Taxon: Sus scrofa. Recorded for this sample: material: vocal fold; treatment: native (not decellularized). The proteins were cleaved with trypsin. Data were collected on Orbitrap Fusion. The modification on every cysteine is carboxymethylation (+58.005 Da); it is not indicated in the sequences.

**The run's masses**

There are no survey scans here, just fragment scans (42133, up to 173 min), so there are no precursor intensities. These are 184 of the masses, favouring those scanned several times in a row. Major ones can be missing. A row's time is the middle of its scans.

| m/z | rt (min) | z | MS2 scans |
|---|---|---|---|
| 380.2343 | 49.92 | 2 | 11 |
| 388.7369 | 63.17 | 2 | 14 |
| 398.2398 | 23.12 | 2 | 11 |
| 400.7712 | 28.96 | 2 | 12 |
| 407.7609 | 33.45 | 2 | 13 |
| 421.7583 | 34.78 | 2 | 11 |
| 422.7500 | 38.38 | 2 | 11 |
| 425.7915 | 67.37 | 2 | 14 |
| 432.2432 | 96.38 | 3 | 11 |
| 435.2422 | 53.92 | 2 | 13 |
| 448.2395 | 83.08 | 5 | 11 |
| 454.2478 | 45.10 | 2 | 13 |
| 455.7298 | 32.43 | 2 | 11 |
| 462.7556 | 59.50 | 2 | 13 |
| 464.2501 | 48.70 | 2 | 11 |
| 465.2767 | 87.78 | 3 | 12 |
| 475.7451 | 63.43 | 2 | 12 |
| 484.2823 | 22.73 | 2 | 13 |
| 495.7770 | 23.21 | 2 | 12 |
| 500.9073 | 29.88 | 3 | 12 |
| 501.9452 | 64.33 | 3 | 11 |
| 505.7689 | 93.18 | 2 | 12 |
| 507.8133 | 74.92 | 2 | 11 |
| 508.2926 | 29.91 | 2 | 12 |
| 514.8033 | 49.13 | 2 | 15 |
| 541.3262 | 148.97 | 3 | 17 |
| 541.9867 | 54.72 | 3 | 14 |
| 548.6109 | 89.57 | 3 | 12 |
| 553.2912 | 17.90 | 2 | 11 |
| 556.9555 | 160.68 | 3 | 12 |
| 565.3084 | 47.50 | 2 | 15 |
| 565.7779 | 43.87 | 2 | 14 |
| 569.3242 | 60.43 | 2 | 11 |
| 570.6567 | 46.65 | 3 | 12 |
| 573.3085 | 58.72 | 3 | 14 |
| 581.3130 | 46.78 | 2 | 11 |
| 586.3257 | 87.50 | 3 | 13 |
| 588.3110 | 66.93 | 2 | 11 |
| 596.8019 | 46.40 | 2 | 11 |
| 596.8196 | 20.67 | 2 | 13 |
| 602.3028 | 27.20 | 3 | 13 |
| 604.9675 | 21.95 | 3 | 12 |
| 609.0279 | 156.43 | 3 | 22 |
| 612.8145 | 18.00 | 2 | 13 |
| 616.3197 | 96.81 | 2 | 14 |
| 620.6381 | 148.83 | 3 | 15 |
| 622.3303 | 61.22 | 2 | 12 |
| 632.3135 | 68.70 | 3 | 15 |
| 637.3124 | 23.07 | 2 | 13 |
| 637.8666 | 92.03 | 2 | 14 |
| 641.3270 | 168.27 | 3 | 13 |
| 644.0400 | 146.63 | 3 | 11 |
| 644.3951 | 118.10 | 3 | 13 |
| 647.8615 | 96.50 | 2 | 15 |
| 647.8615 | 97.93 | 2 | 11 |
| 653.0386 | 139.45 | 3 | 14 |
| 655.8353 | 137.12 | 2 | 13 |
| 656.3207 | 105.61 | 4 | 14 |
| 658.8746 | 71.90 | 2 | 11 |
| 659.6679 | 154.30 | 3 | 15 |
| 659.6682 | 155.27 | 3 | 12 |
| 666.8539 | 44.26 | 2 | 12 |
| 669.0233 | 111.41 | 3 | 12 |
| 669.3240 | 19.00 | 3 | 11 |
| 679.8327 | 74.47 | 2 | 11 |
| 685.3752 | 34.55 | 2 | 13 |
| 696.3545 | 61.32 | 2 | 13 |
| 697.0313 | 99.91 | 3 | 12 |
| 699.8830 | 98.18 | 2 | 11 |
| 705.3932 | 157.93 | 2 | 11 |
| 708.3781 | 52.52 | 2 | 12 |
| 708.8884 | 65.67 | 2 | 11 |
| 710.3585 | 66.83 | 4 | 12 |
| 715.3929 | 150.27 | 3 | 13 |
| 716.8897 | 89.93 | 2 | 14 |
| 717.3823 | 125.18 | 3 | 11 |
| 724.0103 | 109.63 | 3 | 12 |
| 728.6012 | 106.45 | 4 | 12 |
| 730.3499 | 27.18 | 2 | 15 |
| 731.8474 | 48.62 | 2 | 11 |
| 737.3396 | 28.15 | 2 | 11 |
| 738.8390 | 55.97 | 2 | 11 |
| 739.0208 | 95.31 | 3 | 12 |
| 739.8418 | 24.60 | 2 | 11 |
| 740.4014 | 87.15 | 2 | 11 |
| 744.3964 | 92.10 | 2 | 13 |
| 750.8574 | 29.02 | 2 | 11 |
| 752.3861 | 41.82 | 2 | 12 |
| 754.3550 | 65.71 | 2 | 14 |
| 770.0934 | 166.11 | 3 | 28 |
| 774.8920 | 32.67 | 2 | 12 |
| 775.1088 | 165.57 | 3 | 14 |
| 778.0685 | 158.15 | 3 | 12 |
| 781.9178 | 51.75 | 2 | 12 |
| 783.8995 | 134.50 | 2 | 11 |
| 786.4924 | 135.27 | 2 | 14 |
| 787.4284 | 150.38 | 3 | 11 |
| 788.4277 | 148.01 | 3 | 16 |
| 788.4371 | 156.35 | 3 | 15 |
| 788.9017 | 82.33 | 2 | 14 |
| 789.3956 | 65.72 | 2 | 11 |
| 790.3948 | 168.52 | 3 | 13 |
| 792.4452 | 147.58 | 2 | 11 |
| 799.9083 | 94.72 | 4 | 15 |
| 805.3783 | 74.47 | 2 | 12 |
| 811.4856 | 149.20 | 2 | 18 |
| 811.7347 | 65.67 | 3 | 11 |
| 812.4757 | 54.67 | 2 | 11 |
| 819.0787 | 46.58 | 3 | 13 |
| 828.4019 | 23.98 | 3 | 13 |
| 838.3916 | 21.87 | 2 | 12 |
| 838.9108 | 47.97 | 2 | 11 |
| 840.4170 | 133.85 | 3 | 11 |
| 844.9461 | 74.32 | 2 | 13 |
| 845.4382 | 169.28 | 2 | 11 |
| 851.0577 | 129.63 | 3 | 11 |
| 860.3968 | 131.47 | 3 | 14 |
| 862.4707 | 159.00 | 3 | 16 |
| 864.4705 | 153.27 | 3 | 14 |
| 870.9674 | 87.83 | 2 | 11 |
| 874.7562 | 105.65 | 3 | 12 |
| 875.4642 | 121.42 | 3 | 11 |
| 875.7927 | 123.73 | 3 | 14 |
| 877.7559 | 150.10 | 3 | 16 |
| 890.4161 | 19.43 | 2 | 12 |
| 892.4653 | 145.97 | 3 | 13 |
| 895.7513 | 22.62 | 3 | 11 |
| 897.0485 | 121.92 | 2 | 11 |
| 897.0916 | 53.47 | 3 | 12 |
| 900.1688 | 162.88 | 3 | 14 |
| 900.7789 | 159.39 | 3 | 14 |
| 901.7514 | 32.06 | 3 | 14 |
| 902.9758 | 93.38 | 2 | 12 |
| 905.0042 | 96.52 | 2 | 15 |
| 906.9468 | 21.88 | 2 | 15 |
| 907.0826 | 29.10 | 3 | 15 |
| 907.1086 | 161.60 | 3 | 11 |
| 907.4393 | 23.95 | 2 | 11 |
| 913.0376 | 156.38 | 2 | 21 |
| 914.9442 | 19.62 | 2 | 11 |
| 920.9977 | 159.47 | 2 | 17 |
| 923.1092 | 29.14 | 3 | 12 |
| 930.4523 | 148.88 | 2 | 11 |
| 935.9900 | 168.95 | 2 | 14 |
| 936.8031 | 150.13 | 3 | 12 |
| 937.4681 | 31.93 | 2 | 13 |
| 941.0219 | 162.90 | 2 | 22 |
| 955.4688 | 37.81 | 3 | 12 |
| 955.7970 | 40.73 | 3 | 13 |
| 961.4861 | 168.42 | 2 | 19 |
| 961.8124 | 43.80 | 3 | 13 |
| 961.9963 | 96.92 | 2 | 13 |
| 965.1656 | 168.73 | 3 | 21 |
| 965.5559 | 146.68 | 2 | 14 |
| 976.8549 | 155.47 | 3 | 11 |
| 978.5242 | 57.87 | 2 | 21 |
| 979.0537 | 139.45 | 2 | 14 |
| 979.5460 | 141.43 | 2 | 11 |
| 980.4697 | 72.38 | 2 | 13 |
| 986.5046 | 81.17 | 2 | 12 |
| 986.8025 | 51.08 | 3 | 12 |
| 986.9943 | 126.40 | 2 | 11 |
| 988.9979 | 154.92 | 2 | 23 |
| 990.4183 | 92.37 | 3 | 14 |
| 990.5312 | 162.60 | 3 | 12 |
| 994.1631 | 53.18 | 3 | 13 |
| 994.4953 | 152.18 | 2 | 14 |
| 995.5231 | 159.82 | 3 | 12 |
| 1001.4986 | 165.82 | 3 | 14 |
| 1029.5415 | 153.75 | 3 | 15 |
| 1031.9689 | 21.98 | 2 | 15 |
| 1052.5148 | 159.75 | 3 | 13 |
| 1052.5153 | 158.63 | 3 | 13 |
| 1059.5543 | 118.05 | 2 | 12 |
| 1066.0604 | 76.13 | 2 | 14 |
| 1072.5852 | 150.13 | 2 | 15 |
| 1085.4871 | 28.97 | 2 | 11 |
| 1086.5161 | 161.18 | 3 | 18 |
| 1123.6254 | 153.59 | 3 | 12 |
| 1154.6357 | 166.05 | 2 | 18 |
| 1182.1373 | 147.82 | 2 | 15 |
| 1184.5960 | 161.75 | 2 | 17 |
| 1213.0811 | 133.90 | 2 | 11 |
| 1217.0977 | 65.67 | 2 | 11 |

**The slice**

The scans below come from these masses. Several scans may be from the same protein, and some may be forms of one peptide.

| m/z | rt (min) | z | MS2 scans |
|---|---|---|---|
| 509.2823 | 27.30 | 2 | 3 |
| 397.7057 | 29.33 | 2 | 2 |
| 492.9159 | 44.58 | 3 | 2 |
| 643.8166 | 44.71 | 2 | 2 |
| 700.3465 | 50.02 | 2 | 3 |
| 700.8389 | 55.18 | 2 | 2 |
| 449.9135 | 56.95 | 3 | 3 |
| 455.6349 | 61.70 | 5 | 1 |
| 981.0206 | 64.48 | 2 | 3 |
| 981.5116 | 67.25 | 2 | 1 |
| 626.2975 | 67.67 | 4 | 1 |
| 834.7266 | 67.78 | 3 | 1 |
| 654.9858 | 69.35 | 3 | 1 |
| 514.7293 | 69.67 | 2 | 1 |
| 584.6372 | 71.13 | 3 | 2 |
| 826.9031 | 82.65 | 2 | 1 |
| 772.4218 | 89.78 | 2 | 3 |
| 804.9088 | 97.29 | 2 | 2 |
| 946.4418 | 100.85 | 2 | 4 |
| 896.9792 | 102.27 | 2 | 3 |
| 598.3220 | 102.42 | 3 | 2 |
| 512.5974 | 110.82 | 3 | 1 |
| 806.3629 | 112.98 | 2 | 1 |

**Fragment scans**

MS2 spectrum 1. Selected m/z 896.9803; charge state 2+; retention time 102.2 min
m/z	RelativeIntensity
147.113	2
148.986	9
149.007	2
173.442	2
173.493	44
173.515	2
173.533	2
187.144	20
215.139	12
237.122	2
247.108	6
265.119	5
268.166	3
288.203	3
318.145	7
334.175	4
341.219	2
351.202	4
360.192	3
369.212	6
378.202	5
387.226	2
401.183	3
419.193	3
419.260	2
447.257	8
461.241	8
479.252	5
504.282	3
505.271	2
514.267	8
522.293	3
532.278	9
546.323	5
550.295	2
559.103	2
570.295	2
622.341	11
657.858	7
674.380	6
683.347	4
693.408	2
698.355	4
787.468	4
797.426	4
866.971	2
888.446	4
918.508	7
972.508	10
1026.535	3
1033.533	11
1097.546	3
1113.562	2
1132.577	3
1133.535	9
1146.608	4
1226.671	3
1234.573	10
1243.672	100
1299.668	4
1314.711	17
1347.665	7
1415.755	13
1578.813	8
Interpreted peaks:
  1243.672 y11
  187.144 a2
  1314.711 y12
  1415.755 y13
  215.139 b2
  1033.533 y9
  622.341 y11++
  532.278 b5-H2O
  447.257 y4
  461.241 b4-H2O
  1578.813 y14
  918.508 y8
  657.858 y12++
  674.380 y6
  247.108 YT-H2O internal
  378.202 b3
  546.323 y5
  479.252 b4
  265.119 YT internal
  1146.608 y10
  698.355 PLDMLQ internal
  787.468 y7
  360.192 b3-H2O
  522.293 a5
  147.113 y1
  237.122 YT-CO internal
  341.219 LQV internal
  550.295 b5
  570.295 PLDML internal
Match: TIYTAPLDMLQVTQAK - 0.99
Protein: Nebulin isoform 3 (A0A481BBQ7)

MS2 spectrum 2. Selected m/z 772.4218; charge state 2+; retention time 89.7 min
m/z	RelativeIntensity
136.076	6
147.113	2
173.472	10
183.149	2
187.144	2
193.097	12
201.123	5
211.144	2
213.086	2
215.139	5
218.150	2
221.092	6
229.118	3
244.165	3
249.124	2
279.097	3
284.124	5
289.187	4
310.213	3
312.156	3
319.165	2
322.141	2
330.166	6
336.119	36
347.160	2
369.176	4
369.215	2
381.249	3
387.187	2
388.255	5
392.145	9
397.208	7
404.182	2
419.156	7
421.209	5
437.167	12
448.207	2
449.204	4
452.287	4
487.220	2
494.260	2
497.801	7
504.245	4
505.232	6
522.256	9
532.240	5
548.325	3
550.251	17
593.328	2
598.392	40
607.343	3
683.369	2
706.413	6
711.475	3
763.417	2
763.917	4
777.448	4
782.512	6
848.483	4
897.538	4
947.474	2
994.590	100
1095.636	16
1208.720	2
Interpreted peaks:
  994.590 y10
  598.392 y6
  336.119 b3
  550.251 b5
  1095.636 y11
  193.097 a2
  522.256 a5
  497.801 y10++
  397.208 PDAI internal
  782.512 y8
  330.166 DLT internal
  136.076 Y immonium
  221.092 b2
  532.240 b5-H2O
  215.139 LT internal
  201.123 y2-NH3
  421.209 a4
  284.124 PDA internal
  388.255 y4
  897.538 y9
  449.204 b4
  763.917 p-H2O++ M+1
  289.187 y3
  452.287 PIVAA internal
  381.249 PIVA internal
  711.475 y7
  279.097 YD internal
  312.156 DLT-H2O internal
  229.118 DL internal
  607.343 PDAIPI internal
  310.213 PIV internal
  548.325 y11++
  763.417 p-H2O++
  183.149 IP-CO internal
  211.144 IP internal
  1208.720 y12
  494.260 PDAIP internal
  218.150 y2
  213.086 PD internal
  187.144 LT-CO internal
  147.113 y1
Match: GYDLTPDAIPIVAAK - 0.99
Protein: Nebulin isoform 3 (A0A481BBQ7)

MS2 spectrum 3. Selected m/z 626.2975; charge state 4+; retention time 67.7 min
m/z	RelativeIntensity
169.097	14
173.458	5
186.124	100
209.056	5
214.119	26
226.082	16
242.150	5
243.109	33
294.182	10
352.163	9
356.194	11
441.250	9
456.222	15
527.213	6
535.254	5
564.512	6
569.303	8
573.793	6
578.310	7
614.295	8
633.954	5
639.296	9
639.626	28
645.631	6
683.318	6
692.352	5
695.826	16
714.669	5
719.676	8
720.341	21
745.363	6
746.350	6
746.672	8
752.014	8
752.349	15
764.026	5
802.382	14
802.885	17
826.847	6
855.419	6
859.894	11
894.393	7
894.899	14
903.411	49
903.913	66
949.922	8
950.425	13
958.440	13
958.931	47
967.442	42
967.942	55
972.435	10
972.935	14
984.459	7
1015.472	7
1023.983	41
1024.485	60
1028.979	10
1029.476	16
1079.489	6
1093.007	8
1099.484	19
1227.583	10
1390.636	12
Interpreted peaks:
  186.124 a2
  903.913 y14++ M+1
  1024.485 y16++ M+1
  967.942 y15++ M+1
  903.411 y14++
  958.931 y15-NH3++
  967.442 y15++
  1023.983 y16++
  243.109 NQ internal
  214.119 b2
  1099.484 y8
  802.885 y12++ M+1
  695.826 y10++
  456.222 b4
  802.382 y12++
  894.899 y14-NH3++
  958.440 y15-H2O++
  1390.636 y10
  356.194 NQI internal
  859.894 y13++
  1227.583 y9
  294.182 y2
  441.250 y3
  569.303 b5
  614.295 y9++
  1015.472 y16-NH3++
  578.310 y4
  984.459 y7
  745.363 y11++
  855.419 y6
  692.352 y5
  242.150 QI internal
  535.254 y12+++
Match: NVNQIQSDNVYKDEYNHFFK - 0.99
Protein: Nebulin isoform 3 (A0A481BBQ7)

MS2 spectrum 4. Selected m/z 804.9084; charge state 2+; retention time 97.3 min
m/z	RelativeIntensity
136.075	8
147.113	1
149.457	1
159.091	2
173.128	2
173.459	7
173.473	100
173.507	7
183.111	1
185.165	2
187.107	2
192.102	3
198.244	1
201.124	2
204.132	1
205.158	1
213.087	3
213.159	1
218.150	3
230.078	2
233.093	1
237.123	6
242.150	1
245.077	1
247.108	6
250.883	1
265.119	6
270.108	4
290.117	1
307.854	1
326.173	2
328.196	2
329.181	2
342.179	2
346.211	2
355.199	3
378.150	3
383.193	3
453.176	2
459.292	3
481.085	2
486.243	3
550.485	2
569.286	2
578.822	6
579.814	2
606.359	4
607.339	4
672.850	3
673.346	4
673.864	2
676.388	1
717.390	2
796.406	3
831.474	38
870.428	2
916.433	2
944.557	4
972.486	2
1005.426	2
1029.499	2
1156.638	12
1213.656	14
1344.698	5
Interpreted peaks:
  831.474 y7
  1213.656 y11
  1156.638 y10
  136.075 Y immonium
  237.123 a2
  578.822 y10++
  265.119 b2
  247.108 b2-H2O
  1344.698 y12
  944.557 y8
  607.339 y11++
  673.346 y12++ M+1
  270.108 GPD internal
  606.359 y5
  459.292 y4
  378.150 b3-H2O
  213.087 PD internal
  796.406 p-NH3++
  672.850 y12++
  218.150 y2
  383.193 GPDL internal
  326.173 PDL internal
  201.124 y2-NH3
  329.181 y3-NH3
  717.390 y6-NH3
  346.211 y3
  328.196 y3-H2O
  453.176 b4
  147.113 y1
  242.150 LQ internal
  290.117 TMG internal
  233.093 TM internal
Match: YTMGPDLPQFLQAK - 0.99
Protein: Nebulin isoform 3 (A0A481BBQ7)

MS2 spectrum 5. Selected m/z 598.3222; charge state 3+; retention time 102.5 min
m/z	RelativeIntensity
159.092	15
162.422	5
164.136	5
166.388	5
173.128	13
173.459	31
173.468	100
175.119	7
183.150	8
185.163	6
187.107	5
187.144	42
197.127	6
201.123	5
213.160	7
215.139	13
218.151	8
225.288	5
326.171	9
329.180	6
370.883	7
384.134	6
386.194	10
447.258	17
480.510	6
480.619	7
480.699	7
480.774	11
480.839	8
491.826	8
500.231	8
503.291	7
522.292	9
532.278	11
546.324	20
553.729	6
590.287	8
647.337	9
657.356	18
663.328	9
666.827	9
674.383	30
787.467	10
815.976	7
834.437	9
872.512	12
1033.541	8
Same neutral mass as scan 1, in a different charge state and at about the same time. Recurring here: scan 1's b2, y4, y5, y6, y7 and y9.
Interpreted peaks:
  187.144 a2
  674.383 y6
  546.324 y5
  657.356 y6-NH3
  447.258 y4
  215.139 b2
  532.278 b5-H2O
  787.467 y7
  326.171 PLD internal
  647.337 b6
  218.151 y2
  1033.541 y9
  197.127 b2-H2O
  329.180 y3-NH3
  201.123 y2-NH3
Match: TIYTAPLDMLQVTQAK - 0.99
Protein: Nebulin isoform 3 (A0A481BBQ7)

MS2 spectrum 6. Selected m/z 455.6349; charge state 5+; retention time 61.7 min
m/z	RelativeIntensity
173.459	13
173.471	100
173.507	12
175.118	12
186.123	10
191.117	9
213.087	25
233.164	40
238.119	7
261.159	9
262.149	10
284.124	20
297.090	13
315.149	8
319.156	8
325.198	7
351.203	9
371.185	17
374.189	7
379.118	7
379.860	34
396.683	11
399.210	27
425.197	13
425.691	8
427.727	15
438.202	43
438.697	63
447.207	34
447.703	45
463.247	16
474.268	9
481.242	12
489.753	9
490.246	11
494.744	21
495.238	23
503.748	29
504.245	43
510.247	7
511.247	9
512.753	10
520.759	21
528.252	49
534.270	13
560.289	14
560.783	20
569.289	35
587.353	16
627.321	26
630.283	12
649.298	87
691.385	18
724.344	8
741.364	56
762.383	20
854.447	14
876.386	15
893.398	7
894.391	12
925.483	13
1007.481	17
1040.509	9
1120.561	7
Interpreted peaks:
  741.364 y6
  528.252 y4
  504.245 b8-NH3++
  569.289 b9++
  447.207 b7-H2O++
  503.748 b8-H2O++
  399.210 y3
  627.321 y5
  213.087 PD internal
  520.759 y9++
  284.124 PDA internal
  560.783 b9-NH3++
  371.185 y6++
  1007.481 b8-NH3
  463.247 y8++
  427.727 y7++
  854.447 y7
  560.289 b9-H2O++
  925.483 y8
  630.283 b5-NH3
  175.118 y1
  894.391 b7-NH3
  396.683 b6-H2O++
  512.753 b8++
  262.149 y2
  1040.509 y9
  511.247 PDALN internal
  315.149 b5-H2O++
  893.398 b7-H2O
  510.247 b4
  1120.561 b9-NH3
Match: QPFHHYTLLPDALNVEHSR - 0.99
Protein: Nebulin isoform 3 (A0A481BBQ7)

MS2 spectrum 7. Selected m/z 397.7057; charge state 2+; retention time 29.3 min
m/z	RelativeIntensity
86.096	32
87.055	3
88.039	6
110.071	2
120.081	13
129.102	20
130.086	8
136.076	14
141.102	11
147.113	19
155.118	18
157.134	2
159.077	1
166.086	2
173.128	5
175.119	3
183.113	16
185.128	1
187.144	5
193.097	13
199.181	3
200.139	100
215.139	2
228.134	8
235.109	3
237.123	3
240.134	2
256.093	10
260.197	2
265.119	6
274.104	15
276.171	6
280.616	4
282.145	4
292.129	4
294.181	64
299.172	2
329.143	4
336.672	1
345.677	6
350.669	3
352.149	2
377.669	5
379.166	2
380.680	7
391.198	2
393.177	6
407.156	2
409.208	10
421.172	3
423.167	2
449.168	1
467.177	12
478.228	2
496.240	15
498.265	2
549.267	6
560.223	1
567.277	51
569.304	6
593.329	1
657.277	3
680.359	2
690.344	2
Interpreted peaks:
  200.139 a2
  294.181 y2
  567.277 y5
  86.096 L/I immonium
  129.102 y1-H2O
  147.113 y1
  274.104 ASD internal
  496.240 y4
  120.081 F immonium
  409.208 y3
  256.093 ASD-H2O internal
  130.086 y1-NH3
  228.134 b2
  276.171 y2-H2O
  88.039 D immonium
  549.267 y5-H2O
  282.145 b3-NH3
  87.055 a1
  421.172 ASDF internal
  680.359 y6
  299.172 b3
  157.134 IA-CO internal
  391.198 y3-H2O
  478.228 y4-H2O
  185.128 IA internal
  159.077 AS internal
Match: NIASDFK - 0.99
Protein: Nebulin isoform 3 (A0A481BBQ7)

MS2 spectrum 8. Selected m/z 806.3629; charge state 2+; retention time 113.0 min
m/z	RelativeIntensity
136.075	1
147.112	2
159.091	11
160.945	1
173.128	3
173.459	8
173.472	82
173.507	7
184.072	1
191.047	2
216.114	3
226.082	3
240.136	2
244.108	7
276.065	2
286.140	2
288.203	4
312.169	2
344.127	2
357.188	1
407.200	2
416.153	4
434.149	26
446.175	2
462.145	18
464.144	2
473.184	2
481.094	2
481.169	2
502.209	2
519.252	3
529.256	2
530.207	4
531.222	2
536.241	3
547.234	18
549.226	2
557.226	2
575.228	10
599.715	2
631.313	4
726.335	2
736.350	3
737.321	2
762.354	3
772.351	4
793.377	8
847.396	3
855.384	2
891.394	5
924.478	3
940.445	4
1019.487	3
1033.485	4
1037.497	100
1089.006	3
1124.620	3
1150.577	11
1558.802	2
Interpreted peaks:
  1037.497 y9
  434.149 a4
  547.234 a5
  462.145 b4
  159.091 W immonium
  1150.577 y10
  575.228 b5
  793.377 y7
  244.108 GW internal
  940.445 y8
  631.313 y5-H2O
  536.241 y4
  519.252 y9++
  736.350 y6
  216.114 GW-CO internal
  1019.487 y9-H2O
  276.065 b3
  407.200 y3
  147.112 y1
  191.047 a2
Match: GCGWIPFGSLEMEK - 0.99
Protein: Nebulin isoform 3 (A0A481BBQ7)

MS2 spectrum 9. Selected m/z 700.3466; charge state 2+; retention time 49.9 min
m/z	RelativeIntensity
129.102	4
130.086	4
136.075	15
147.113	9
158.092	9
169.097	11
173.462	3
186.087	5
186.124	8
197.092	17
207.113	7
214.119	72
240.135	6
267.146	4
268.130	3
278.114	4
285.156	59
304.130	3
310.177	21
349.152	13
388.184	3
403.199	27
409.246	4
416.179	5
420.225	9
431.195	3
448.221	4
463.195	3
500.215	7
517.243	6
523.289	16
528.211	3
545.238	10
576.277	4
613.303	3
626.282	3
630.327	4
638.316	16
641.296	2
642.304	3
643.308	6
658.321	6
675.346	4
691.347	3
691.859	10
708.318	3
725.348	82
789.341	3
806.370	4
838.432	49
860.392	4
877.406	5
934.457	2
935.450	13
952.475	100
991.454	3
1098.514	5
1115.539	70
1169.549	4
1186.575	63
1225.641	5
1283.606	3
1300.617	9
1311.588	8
Interpreted peaks:
  952.475 y8
  725.348 y6
  214.119 b2
  1115.539 y9
  1186.575 y10
  285.156 b3
  838.432 y7
  310.177 y2
  197.092 b2-NH3
  523.289 y4
  638.316 y5
  136.075 Y immonium
  935.450 y8-NH3
  349.152 NAY internal
  545.238 b5-NH3
  1300.617 y11
  158.092 NA-CO internal
  147.113 y1
  420.225 a4
  186.124 a2
  658.321 b6-NH3
  186.087 NA internal
  1098.514 y9-NH3
  877.406 b8
  416.179 SDNV internal
  409.246 y3
  675.346 b6
  130.086 y1-NH3
  278.114 YN internal
  1169.549 y10-NH3
  267.146 b3-H2O
  129.102 y1-H2O
  448.221 b4
  691.347 p-H2O++
  268.130 b3-NH3
  431.195 b4-NH3
  463.195 NAYN internal
  991.454 b9
  708.318 y6-NH3
  642.304 y11-NH3++
  934.457 y8-H2O
Match: VNAYNLSDNVYK - 0.99
Protein: Nebulin isoform 3 (A0A481BBQ7)

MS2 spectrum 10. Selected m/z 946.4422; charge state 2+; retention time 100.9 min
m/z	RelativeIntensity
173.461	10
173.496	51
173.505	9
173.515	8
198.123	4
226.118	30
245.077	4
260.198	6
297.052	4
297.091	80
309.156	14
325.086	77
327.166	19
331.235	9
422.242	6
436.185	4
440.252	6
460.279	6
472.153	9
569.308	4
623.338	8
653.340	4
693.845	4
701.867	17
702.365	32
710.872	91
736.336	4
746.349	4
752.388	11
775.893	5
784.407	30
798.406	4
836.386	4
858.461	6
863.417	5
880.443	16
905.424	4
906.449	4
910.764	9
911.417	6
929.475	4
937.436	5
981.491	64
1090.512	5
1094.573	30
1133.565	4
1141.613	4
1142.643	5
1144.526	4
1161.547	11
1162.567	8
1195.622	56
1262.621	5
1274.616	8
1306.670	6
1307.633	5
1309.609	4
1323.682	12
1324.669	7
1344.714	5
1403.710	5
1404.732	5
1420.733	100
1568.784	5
Interpreted peaks:
  1420.733 y12
  710.872 y12++
  297.091 a2
  325.086 b2
  981.491 y8
  1195.622 y10
  702.365 y12-NH3++
  226.118 PQ internal
  784.407 y13++
  1094.573 y9
  327.166 PQT internal
  701.867 y12-H2O++
  880.443 y7
  309.156 PQT-H2O internal
  1323.682 y11
  752.388 y6
  472.153 b3
  331.235 y3
  623.338 y5
  260.198 y2
  440.252 PQTI internal
  460.279 y4
  1306.670 y11-NH3
  937.436 p-H2O++
  1403.710 y12-NH3
  863.417 y7-NH3
  775.893 y13-NH3++
  198.123 PQ-CO internal
  653.340 y11-H2O++
Match: CYFPQTITQEYEAIK - 0.99
Protein: Nebulin isoform 3 (A0A481BBQ7)

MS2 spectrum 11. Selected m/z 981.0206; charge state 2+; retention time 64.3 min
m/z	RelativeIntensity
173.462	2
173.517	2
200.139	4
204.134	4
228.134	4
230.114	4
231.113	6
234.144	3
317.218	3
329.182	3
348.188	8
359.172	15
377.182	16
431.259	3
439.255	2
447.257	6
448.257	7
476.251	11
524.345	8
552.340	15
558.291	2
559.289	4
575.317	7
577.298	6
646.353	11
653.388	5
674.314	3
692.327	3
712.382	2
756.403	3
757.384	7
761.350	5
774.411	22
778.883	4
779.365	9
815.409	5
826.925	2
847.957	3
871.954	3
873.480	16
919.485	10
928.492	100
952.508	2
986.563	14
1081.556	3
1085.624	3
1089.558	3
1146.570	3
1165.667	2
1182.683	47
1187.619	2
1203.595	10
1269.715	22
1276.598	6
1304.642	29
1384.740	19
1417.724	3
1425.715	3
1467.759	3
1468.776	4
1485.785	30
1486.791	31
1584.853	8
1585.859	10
Interpreted peaks:
  1182.683 y11
  1486.791 y14 M+1
  1485.785 y14
  774.411 y7
  1269.715 y12
  1384.740 y13
  873.480 y8
  377.182 b3
  359.172 b3-H2O
  986.563 y9
  646.353 y6
  476.251 b4
  1585.859 y15 M+1
  779.365 b7
  348.188 y3
  1584.853 y15
  575.317 y5
  448.257 a4
  757.384 y7-NH3
  447.257 y4
  231.113 b2-H2O
  577.298 b5
  761.350 b7-H2O
  228.134 QV internal
  559.289 b5-H2O
  230.114 TQ internal
  1468.776 y14-NH3
  200.139 QV-CO internal
  329.182 TQV internal
  1085.624 y10
  692.327 b6
  847.957 y16-H2O++
  234.144 y2
  756.403 y7-H2O
  674.314 b6-H2O
  1165.667 y11-NH3
  1187.619 b11
  558.291 y5-NH3
Match: FTQVTDSPVLVQAQVNSK - 0.99
Protein: Nebulin isoform 3 (A0A481BBQ7)

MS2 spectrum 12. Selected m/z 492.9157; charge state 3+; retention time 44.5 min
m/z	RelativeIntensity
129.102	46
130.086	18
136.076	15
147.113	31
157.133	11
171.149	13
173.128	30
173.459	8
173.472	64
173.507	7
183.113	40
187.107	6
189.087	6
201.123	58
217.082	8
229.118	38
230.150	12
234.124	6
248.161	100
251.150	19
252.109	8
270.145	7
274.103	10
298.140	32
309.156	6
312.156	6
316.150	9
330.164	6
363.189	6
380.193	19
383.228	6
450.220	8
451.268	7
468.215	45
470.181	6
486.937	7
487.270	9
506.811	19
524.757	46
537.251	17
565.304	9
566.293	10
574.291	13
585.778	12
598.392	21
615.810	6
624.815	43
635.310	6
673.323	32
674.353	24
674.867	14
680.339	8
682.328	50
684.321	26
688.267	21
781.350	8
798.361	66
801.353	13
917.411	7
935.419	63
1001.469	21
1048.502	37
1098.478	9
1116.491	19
Interpreted peaks:
  248.161 y2
  798.361 y7
  935.419 y8
  201.123 a2
  682.328 y12++
  129.102 y1-H2O
  524.757 y9++
  468.215 y8++
  624.815 y11++
  229.118 b2
  1048.502 y9
  298.140 DTV-H2O internal
  673.323 y12-H2O++
  147.113 y1
  684.321 y6
  251.150 LH internal
  130.086 y1-NH3
  537.251 y5
  574.291 y10++
  230.150 y2-H2O
  316.150 DTV internal
  450.220 y4
  217.082 DT internal
  252.109 HN internal
  917.411 y8-H2O
  451.268 TVLH internal
  330.164 b3
  312.156 b3-H2O
  189.087 DT-CO internal
  363.189 y3
  615.810 y11-H2O++
Match: LDTVLHNFSSDTK - 0.99
Protein: Nebulin isoform 3 (A0A481BBQ7)

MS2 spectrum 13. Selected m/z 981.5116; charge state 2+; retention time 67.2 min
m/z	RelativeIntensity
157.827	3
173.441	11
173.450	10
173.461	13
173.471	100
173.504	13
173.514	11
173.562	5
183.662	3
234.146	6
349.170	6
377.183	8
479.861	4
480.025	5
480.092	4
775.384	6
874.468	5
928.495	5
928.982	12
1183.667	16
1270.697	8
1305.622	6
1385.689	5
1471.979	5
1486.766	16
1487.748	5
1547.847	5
Relative to scan 11, this peptide measures about 0.98 Da heavier. Shared peaks include that scan's b3 and y2. Moved by the same mass: that scan's y3 to 349.170, y7 to 775.384, y8 to 874.468, y11 to 1183.667, y12 to 1270.697.
Interpreted peaks:
  1486.766 y14
  1183.667 y11
  1270.697 y12
  377.183 b3
  775.384 y7
  234.146 y2
  349.170 y3
  874.468 y8
Match: FTQVTDSPVLVQAQVN[Deamidated]SK - 0.85
Protein: Nebulin isoform 3 (A0A481BBQ7)

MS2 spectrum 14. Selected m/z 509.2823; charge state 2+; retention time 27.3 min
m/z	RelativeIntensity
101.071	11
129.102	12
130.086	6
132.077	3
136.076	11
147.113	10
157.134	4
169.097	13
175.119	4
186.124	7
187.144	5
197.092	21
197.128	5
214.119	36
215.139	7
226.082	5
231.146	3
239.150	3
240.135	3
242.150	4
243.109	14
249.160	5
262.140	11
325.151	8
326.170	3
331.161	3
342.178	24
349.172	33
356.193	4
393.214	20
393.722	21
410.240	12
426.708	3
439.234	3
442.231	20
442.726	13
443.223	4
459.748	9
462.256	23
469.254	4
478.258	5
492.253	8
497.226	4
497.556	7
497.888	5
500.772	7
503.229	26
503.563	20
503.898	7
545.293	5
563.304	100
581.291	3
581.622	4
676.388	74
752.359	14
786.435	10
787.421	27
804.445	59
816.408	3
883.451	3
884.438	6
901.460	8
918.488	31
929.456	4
Interpreted peaks:
  563.304 y5
  676.388 y6
  804.445 y7
  214.119 b2
  349.172 y3
  918.488 y8
  787.421 y7-NH3
  342.178 b3
  462.256 y4
  393.722 y7-H2O++
  197.092 b2-NH3
  243.109 NQ internal
  129.102 y1-H2O
  101.071 Q immonium
  262.140 y2
  147.113 y1
  786.435 y7-H2O
  459.748 y8++
  901.460 y8-NH3
  325.151 b3-NH3
  500.772 p-NH3++
  186.124 a2
  215.139 IT internal
  130.086 y1-NH3
  545.293 y5-H2O
  197.128 IT-H2O internal
  187.144 IT-CO internal
  356.193 NQI internal
  242.150 QI internal
  331.161 y3-H2O
Match: VNQITLSDK - 0.99
Protein: Nebulin isoform 3 (A0A481BBQ7)

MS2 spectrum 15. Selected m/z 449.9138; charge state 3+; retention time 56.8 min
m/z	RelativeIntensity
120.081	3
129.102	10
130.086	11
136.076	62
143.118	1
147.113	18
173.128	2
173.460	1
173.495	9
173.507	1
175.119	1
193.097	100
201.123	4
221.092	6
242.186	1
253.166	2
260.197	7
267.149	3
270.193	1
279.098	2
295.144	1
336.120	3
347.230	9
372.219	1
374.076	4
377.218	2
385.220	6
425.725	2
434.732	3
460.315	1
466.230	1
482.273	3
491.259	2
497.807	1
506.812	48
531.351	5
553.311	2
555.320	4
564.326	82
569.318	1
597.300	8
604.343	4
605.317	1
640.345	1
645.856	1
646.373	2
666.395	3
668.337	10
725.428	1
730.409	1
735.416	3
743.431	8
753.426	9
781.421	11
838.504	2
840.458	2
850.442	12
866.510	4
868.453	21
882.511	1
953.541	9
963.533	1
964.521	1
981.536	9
Interpreted peaks:
  193.097 a2
  564.326 y10++
  136.076 Y immonium
  506.812 y9++
  147.113 y1
  130.086 y1-NH3
  129.102 y1-H2O
  347.230 y3
  743.431 y7
  260.197 y2
  221.092 b2
  385.220 DLR internal
  531.351 y5
  555.320 y10-H2O++
  201.123 IS internal
  482.273 DLRP internal
  336.120 b3
  173.128 IS-CO internal
  646.373 y6
  279.098 YD internal
  372.219 y7++
  497.807 y9-H2O++
  460.315 y4
  645.856 y11++
  242.186 y2-H2O
  270.193 LR internal
  882.511 y8-NH3
Match: GYDLRPDAISIK - 0.99
Protein: Nebulin isoform 3 (A0A481BBQ7)

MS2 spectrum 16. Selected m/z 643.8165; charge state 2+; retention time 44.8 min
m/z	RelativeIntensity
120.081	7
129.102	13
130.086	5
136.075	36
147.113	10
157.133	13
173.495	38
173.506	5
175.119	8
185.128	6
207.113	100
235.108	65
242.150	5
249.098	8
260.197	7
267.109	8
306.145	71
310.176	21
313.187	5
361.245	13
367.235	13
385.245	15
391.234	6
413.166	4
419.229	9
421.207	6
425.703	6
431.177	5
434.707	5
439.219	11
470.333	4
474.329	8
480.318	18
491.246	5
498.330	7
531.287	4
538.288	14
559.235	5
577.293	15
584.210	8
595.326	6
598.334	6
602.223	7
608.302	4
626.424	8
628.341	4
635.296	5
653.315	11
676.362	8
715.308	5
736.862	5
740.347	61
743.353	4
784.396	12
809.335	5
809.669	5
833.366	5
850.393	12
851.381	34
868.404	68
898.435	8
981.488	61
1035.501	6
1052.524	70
Interpreted peaks:
  207.113 a2
  306.145 b3
  1052.524 y9
  868.404 y7
  235.108 b2
  981.488 y8
  740.347 y6
  136.075 Y immonium
  851.381 y7-NH3
  310.176 y2
  538.288 y4
  129.102 y1-H2O
  157.133 AL-CO internal
  850.393 y7-H2O
  653.315 y5
  439.219 y3
  147.113 y1
  419.229 b4
  185.128 AL internal
  391.234 a4
  1035.501 y9-NH3
  421.207 y3-H2O
  425.703 y7-H2O++
  130.086 y1-NH3
  313.187 ALQ internal
  491.246 y8++
  434.707 y7++
  242.150 LQ internal
  431.177 SDVE internal
  608.302 y10++
Match: AYALQSDVEYK - 0.99
Protein: Nebulin isoform 3 (A0A481BBQ7)

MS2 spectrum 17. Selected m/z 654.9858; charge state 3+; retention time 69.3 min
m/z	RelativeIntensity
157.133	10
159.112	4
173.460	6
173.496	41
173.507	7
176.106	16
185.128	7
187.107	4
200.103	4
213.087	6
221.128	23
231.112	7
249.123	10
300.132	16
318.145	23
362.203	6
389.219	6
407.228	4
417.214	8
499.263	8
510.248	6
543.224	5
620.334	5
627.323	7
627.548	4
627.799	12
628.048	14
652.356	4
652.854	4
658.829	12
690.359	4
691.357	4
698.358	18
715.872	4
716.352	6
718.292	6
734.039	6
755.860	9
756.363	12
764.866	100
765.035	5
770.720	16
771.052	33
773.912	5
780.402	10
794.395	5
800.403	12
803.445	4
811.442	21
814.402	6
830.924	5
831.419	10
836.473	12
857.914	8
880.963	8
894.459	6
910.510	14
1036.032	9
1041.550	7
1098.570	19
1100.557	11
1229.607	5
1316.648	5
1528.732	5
Interpreted peaks:
  764.866 y14++
  221.128 a2
  318.145 b3-H2O
  811.442 y7
  1098.570 y10
  698.358 y6
  910.510 y8
  658.829 y12++
  756.363 y14-NH3++
  249.123 b2
  157.133 LA-CO internal
  755.860 y14-H2O++
  857.914 y16++
  417.214 b4-H2O
  499.263 y4
  1041.550 y9
  231.112 b2-H2O
  627.323 y5
  185.128 LA internal
  814.402 y15++
  362.203 y3
  213.087 PD internal
  1316.648 y12
  1229.607 y11
  1528.732 y14
  187.107 SV internal
  159.112 SV-CO internal
  200.103 AQ internal
Match: FTSVPDSMGMVLAQHNTK - 0.99
Protein: Nebulin isoform 3 (A0A481BBQ7)

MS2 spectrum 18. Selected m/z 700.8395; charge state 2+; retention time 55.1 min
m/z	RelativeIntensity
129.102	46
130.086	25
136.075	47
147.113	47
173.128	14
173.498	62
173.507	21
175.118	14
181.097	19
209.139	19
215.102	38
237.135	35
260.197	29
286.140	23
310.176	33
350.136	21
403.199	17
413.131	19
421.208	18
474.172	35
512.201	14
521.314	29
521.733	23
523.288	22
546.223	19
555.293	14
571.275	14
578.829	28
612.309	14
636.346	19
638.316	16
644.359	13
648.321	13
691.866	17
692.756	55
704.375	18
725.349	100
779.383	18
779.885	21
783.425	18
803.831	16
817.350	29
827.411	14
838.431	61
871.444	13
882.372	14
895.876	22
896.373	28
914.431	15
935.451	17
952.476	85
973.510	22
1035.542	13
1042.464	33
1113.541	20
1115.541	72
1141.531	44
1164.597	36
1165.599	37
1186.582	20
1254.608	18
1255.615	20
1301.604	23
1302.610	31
Relative to scan 9, the neutral mass is about 0.99 Da heavier. The peaks in common include that scan's y2, y4, y5, y6, y7, y8, y9 and y10. Moved by the same mass: scan 9's b2 to 215.102, b3 to 286.140, y11 to 1301.604.
Interpreted peaks:
  725.349 y6
  952.476 y8
  1115.541 y9
  838.431 y7
  136.075 Y immonium
  147.113 y1
  129.102 y1-H2O
  215.102 b2
  310.176 y2
  1302.610 y11 M+1
  130.086 y1-NH3
  1301.604 y11
  286.140 b3
  523.288 y4
  350.136 N[Deamidated]AY internal
  1186.582 y10
  546.223 b5-NH3
  935.451 y8-NH3
  638.316 y5
Match: VN[Deamidated]AYNLSDNVYK - 0.99
Protein: Nebulin isoform 3 (A0A481BBQ7)

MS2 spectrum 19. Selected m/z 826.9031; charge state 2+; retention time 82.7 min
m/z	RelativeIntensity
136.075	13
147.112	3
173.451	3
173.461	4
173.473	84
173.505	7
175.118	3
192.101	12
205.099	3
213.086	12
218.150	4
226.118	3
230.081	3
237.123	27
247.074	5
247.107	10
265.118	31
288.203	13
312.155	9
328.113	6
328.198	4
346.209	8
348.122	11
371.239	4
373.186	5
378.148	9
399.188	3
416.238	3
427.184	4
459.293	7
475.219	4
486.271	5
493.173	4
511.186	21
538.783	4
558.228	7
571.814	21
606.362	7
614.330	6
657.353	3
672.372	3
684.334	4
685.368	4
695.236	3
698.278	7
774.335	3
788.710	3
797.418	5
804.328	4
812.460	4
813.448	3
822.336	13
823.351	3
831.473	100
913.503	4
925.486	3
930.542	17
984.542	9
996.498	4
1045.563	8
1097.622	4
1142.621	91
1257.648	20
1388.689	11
Interpreted peaks:
  831.473 y7
  1142.621 y10
  265.118 b2
  237.123 a2
  511.186 b4
  571.814 y10++
  1257.648 y11
  930.542 y8
  136.075 Y immonium
  822.336 b7
  213.086 DP internal
  1388.689 y12
  348.122 TMD internal
  247.107 b2-H2O
  312.155 PDV internal
  378.148 b3-H2O
  1045.563 y9
  346.209 y3
  459.293 y4
  606.362 y5
  614.330 PQFIQ internal
  328.113 DPD internal
  486.271 PQFI internal
  247.074 MD internal
  373.186 PQF internal
  218.150 y2
  328.198 y3-H2O
  685.368 PQFIQA internal
  493.173 b4-H2O
  804.328 b7-H2O
  427.184 DPDV internal
  684.334 PDVPQF internal
  226.118 PQ internal
  416.238 y7++
  147.112 y1
Match: YTMDPDVPQFIQAK - 0.99
Protein: Nebulin isoform 3 (A0A481BBQ7)

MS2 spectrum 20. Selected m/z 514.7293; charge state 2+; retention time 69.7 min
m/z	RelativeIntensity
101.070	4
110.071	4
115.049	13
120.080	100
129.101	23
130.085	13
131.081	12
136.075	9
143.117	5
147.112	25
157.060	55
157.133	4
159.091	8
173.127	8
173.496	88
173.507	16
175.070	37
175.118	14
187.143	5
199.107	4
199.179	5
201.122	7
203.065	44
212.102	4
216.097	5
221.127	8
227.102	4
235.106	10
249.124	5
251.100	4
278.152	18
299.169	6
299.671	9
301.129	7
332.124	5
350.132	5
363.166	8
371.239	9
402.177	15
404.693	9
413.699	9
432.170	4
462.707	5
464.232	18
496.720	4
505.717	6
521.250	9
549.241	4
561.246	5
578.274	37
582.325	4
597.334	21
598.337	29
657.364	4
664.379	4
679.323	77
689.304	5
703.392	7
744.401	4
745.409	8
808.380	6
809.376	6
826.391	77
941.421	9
Interpreted peaks:
  120.080 F immonium
  679.323 y5
  826.391 y6
  203.065 b2
  175.070 a2
  578.274 y4
  147.112 y1
  129.101 y1-H2O
  278.152 y2
  464.232 y3
  402.177 TNW internal
  130.085 y1-NH3
  941.421 y7
  413.699 y6++
  404.693 y6-H2O++
  363.166 FTN internal
  221.127 FT-CO internal
  159.091 W immonium
  301.129 NW internal
  505.717 p-H2O++
  809.376 y6-H2O M+1
  808.380 y6-H2O
  332.124 b3-H2O
  561.246 y4-NH3
  216.097 TN internal
  350.132 b3
  249.124 FT internal
  432.170 NWM internal
  549.241 FTNW internal
Match: SDFTNWMK - 0.99
Protein: Nebulin isoform 3 (A0A481BBQ7)
Another precursor seems to contribute: QKPDIVLFPEPVR (3+, m/z 513.30): y1 175.118, y3 371.239, b5 582.325, y5 597.334, y6 744.401

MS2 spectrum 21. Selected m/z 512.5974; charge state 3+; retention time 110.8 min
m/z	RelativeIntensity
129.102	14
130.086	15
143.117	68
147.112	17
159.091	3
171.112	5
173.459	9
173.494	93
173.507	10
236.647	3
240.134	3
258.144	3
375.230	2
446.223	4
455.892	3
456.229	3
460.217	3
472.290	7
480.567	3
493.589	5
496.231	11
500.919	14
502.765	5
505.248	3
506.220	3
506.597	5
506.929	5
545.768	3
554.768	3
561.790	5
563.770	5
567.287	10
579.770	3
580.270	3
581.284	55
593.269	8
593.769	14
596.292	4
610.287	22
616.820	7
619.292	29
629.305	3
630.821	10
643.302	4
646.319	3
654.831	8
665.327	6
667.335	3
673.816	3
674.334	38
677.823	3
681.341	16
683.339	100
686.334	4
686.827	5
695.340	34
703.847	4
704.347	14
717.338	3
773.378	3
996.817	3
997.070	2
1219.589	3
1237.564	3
Interpreted peaks:
  683.339 y12++
  143.117 a2
  674.334 y12-H2O++
  147.112 y1
  130.086 y1-NH3
  129.102 y1-H2O
  654.831 y11++
  171.112 b2
  561.790 y10++
  493.589 y13+++
  506.929 p-NH3+++
  506.597 p-H2O+++
  258.144 y2-H2O
  646.319 y11-NH3++
  505.248 y9++
  159.091 W immonium
  375.230 y3
Match: GIGWIPLGSLEVEK and a calcium ion in place of two protons (+37.947 Da), position not fixed by the fragments - 0.40
Protein: Nebulin isoform 3 (A0A481BBQ7), if the peptide is right

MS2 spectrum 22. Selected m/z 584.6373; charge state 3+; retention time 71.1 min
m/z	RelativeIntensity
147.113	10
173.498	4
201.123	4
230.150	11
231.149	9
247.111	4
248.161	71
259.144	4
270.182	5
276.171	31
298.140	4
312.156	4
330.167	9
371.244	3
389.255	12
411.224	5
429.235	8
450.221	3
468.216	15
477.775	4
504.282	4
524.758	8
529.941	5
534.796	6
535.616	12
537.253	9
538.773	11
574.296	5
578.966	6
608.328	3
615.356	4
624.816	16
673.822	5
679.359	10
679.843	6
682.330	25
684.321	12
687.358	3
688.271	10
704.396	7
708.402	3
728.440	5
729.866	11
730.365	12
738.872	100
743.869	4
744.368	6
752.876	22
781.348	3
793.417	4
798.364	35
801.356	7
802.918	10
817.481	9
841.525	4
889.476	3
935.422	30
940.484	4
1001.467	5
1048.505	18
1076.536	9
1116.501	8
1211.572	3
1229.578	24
Relative to scan 12, the neutral mass is about 275.16 Da heavier. Shared peaks include that scan's y7, y8, y8++, y9, y9++, y10++, y11++ and y12++. Shifted by that mass: that scan's b2 to 504.282 (b4 here).
Interpreted peaks:
  738.872 y13++
  248.161 y2
  798.364 y7
  276.171 b2
  935.422 y8
  682.330 y12++
  752.876 b13++
  1048.505 y9
  624.816 y11++
  468.216 y8++
  684.321 y6
  535.616 y14+++
  389.255 b3
  730.365 y13-H2O++ M+1
  729.866 y13-H2O++
  230.150 y2-H2O
  802.918 y14++
  147.113 y1
  537.253 y5
  817.481 b7
  330.167 LDT internal
  524.758 y9++
  429.235 LDTV internal
  704.396 b6
  534.796 b9++
  744.368 b13-NH3++
  578.966 p-NH3+++
  673.822 y12-NH3++
  574.296 y10++
  743.869 b13-H2O++
  312.156 LDT-H2O internal
  477.775 b8++
  504.282 b4
  259.144 b2-NH3
  201.123 TV internal
  371.244 b3-H2O
  450.221 y4
  608.328 b10++
Match: FKLDTVLHNFSSDTK - 0.99
Protein: Nebulin isoform 3 (A0A481BBQ7)

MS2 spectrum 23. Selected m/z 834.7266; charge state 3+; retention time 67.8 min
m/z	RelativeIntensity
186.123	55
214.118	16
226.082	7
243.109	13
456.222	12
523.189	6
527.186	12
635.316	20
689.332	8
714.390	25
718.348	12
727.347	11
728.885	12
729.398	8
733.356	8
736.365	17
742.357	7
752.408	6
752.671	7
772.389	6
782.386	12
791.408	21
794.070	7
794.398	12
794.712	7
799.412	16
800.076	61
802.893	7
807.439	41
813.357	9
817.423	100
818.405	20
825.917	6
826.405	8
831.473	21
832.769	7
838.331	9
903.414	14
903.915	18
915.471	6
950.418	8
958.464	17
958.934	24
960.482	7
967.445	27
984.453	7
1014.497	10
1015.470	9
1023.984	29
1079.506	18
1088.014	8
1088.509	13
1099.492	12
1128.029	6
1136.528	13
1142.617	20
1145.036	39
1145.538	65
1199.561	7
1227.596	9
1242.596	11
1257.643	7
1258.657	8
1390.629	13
The same neutral mass as scan 3, at another charge and at about the same time. Shared peaks include that scan's b4, y7, y8, y9, y10, y14++, y15++ and y16++.
Interpreted peaks:
  1145.538 y18++ M+1
  186.123 a2
  1145.036 y18++
  1023.984 y16++
  967.445 y15++
  958.934 y15-NH3++
  1079.506 y17-NH3++
  903.915 y14++ M+1
  736.365 y11-H2O++
  214.118 b2
  903.414 y14++
  1088.509 y17++ M+1
  1390.629 y10
  1136.528 y18-NH3++
  456.222 b4
  1099.492 y8
  1015.470 y16-NH3++
  1227.596 y9
  1088.014 y17++
  984.453 y7
Match: NVNQIQSDNVYKDEYNHFFK - 0.90
Protein: Nebulin isoform 3 (A0A481BBQ7)

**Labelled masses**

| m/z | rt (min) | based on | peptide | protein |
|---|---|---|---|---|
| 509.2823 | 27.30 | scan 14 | VNQITLSDK | Nebulin isoform 3 (A0A481BBQ7) |
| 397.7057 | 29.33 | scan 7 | NIASDFK | Nebulin isoform 3 (A0A481BBQ7) |
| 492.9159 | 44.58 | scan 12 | LDTVLHNFSSDTK | Nebulin isoform 3 (A0A481BBQ7) |
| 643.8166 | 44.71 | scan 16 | AYALQSDVEYK | Nebulin isoform 3 (A0A481BBQ7) |
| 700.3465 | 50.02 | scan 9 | VNAYNLSDNVYK | Nebulin isoform 3 (A0A481BBQ7) |
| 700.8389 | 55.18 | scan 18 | VN[Deamidated]AYNLSDNVYK | Nebulin isoform 3 (A0A481BBQ7) |
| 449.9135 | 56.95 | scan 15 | GYDLRPDAISIK | Nebulin isoform 3 (A0A481BBQ7) |
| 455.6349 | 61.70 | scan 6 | QPFHHYTLLPDALNVEHSR | Nebulin isoform 3 (A0A481BBQ7) |
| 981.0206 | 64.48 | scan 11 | FTQVTDSPVLVQAQVNSK | Nebulin isoform 3 (A0A481BBQ7) |
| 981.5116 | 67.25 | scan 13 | FTQVTDSPVLVQAQVN[Deamidated]SK | Nebulin isoform 3 (A0A481BBQ7) |
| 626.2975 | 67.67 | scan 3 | NVNQIQSDNVYKDEYNHFFK | Nebulin isoform 3 (A0A481BBQ7) |
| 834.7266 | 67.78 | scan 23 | NVNQIQSDNVYKDEYNHFFK | Nebulin isoform 3 (A0A481BBQ7) |
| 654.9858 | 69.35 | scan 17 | FTSVPDSMGMVLAQHNTK | Nebulin isoform 3 (A0A481BBQ7) |
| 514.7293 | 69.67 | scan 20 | SDFTNWMK | Nebulin isoform 3 (A0A481BBQ7) |
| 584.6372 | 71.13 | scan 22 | FKLDTVLHNFSSDTK | Nebulin isoform 3 (A0A481BBQ7) |
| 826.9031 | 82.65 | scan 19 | YTMDPDVPQFIQAK | Nebulin isoform 3 (A0A481BBQ7) |
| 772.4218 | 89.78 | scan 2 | GYDLTPDAIPIVAAK | Nebulin isoform 3 (A0A481BBQ7) |
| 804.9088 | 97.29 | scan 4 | YTMGPDLPQFLQAK | Nebulin isoform 3 (A0A481BBQ7) |
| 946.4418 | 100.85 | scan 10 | CYFPQTITQEYEAIK | Nebulin isoform 3 (A0A481BBQ7) |
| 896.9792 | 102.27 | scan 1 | TIYTAPLDMLQVTQAK | Nebulin isoform 3 (A0A481BBQ7) |
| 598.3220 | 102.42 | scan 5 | TIYTAPLDMLQVTQAK | Nebulin isoform 3 (A0A481BBQ7) |
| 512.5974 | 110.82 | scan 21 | GIGWIPLGSLEVEK with a calcium ion in place of two protons (+37.947 Da); the site is not settled (only a guess) | Nebulin isoform 3 (A0A481BBQ7), if the peptide is right |
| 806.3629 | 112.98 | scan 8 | GCGWIPFGSLEMEK | Nebulin isoform 3 (A0A481BBQ7) |

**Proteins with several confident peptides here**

- Scans 1, 2, 3, 4, 5, 6, 7, 8, 9, 10, 11, 12, 13, 14, 15, 16, 17, 18, 19, 20, 22 and 23: 18 peptides of Nebulin isoform 3 (A0A481BBQ7). These scans cover residues 402-416, 497-514, 546-557, 711-725, 862-877, 910-920, 929-942, 1243-1256, 1397-1416, 1452-1469, 1487-1500, 1522-1536, 1540-1546, 1622-1640, 1653-1660, 1745-1753 and 1766-1777 of its 6704 residues. Scan 21 may belong here too.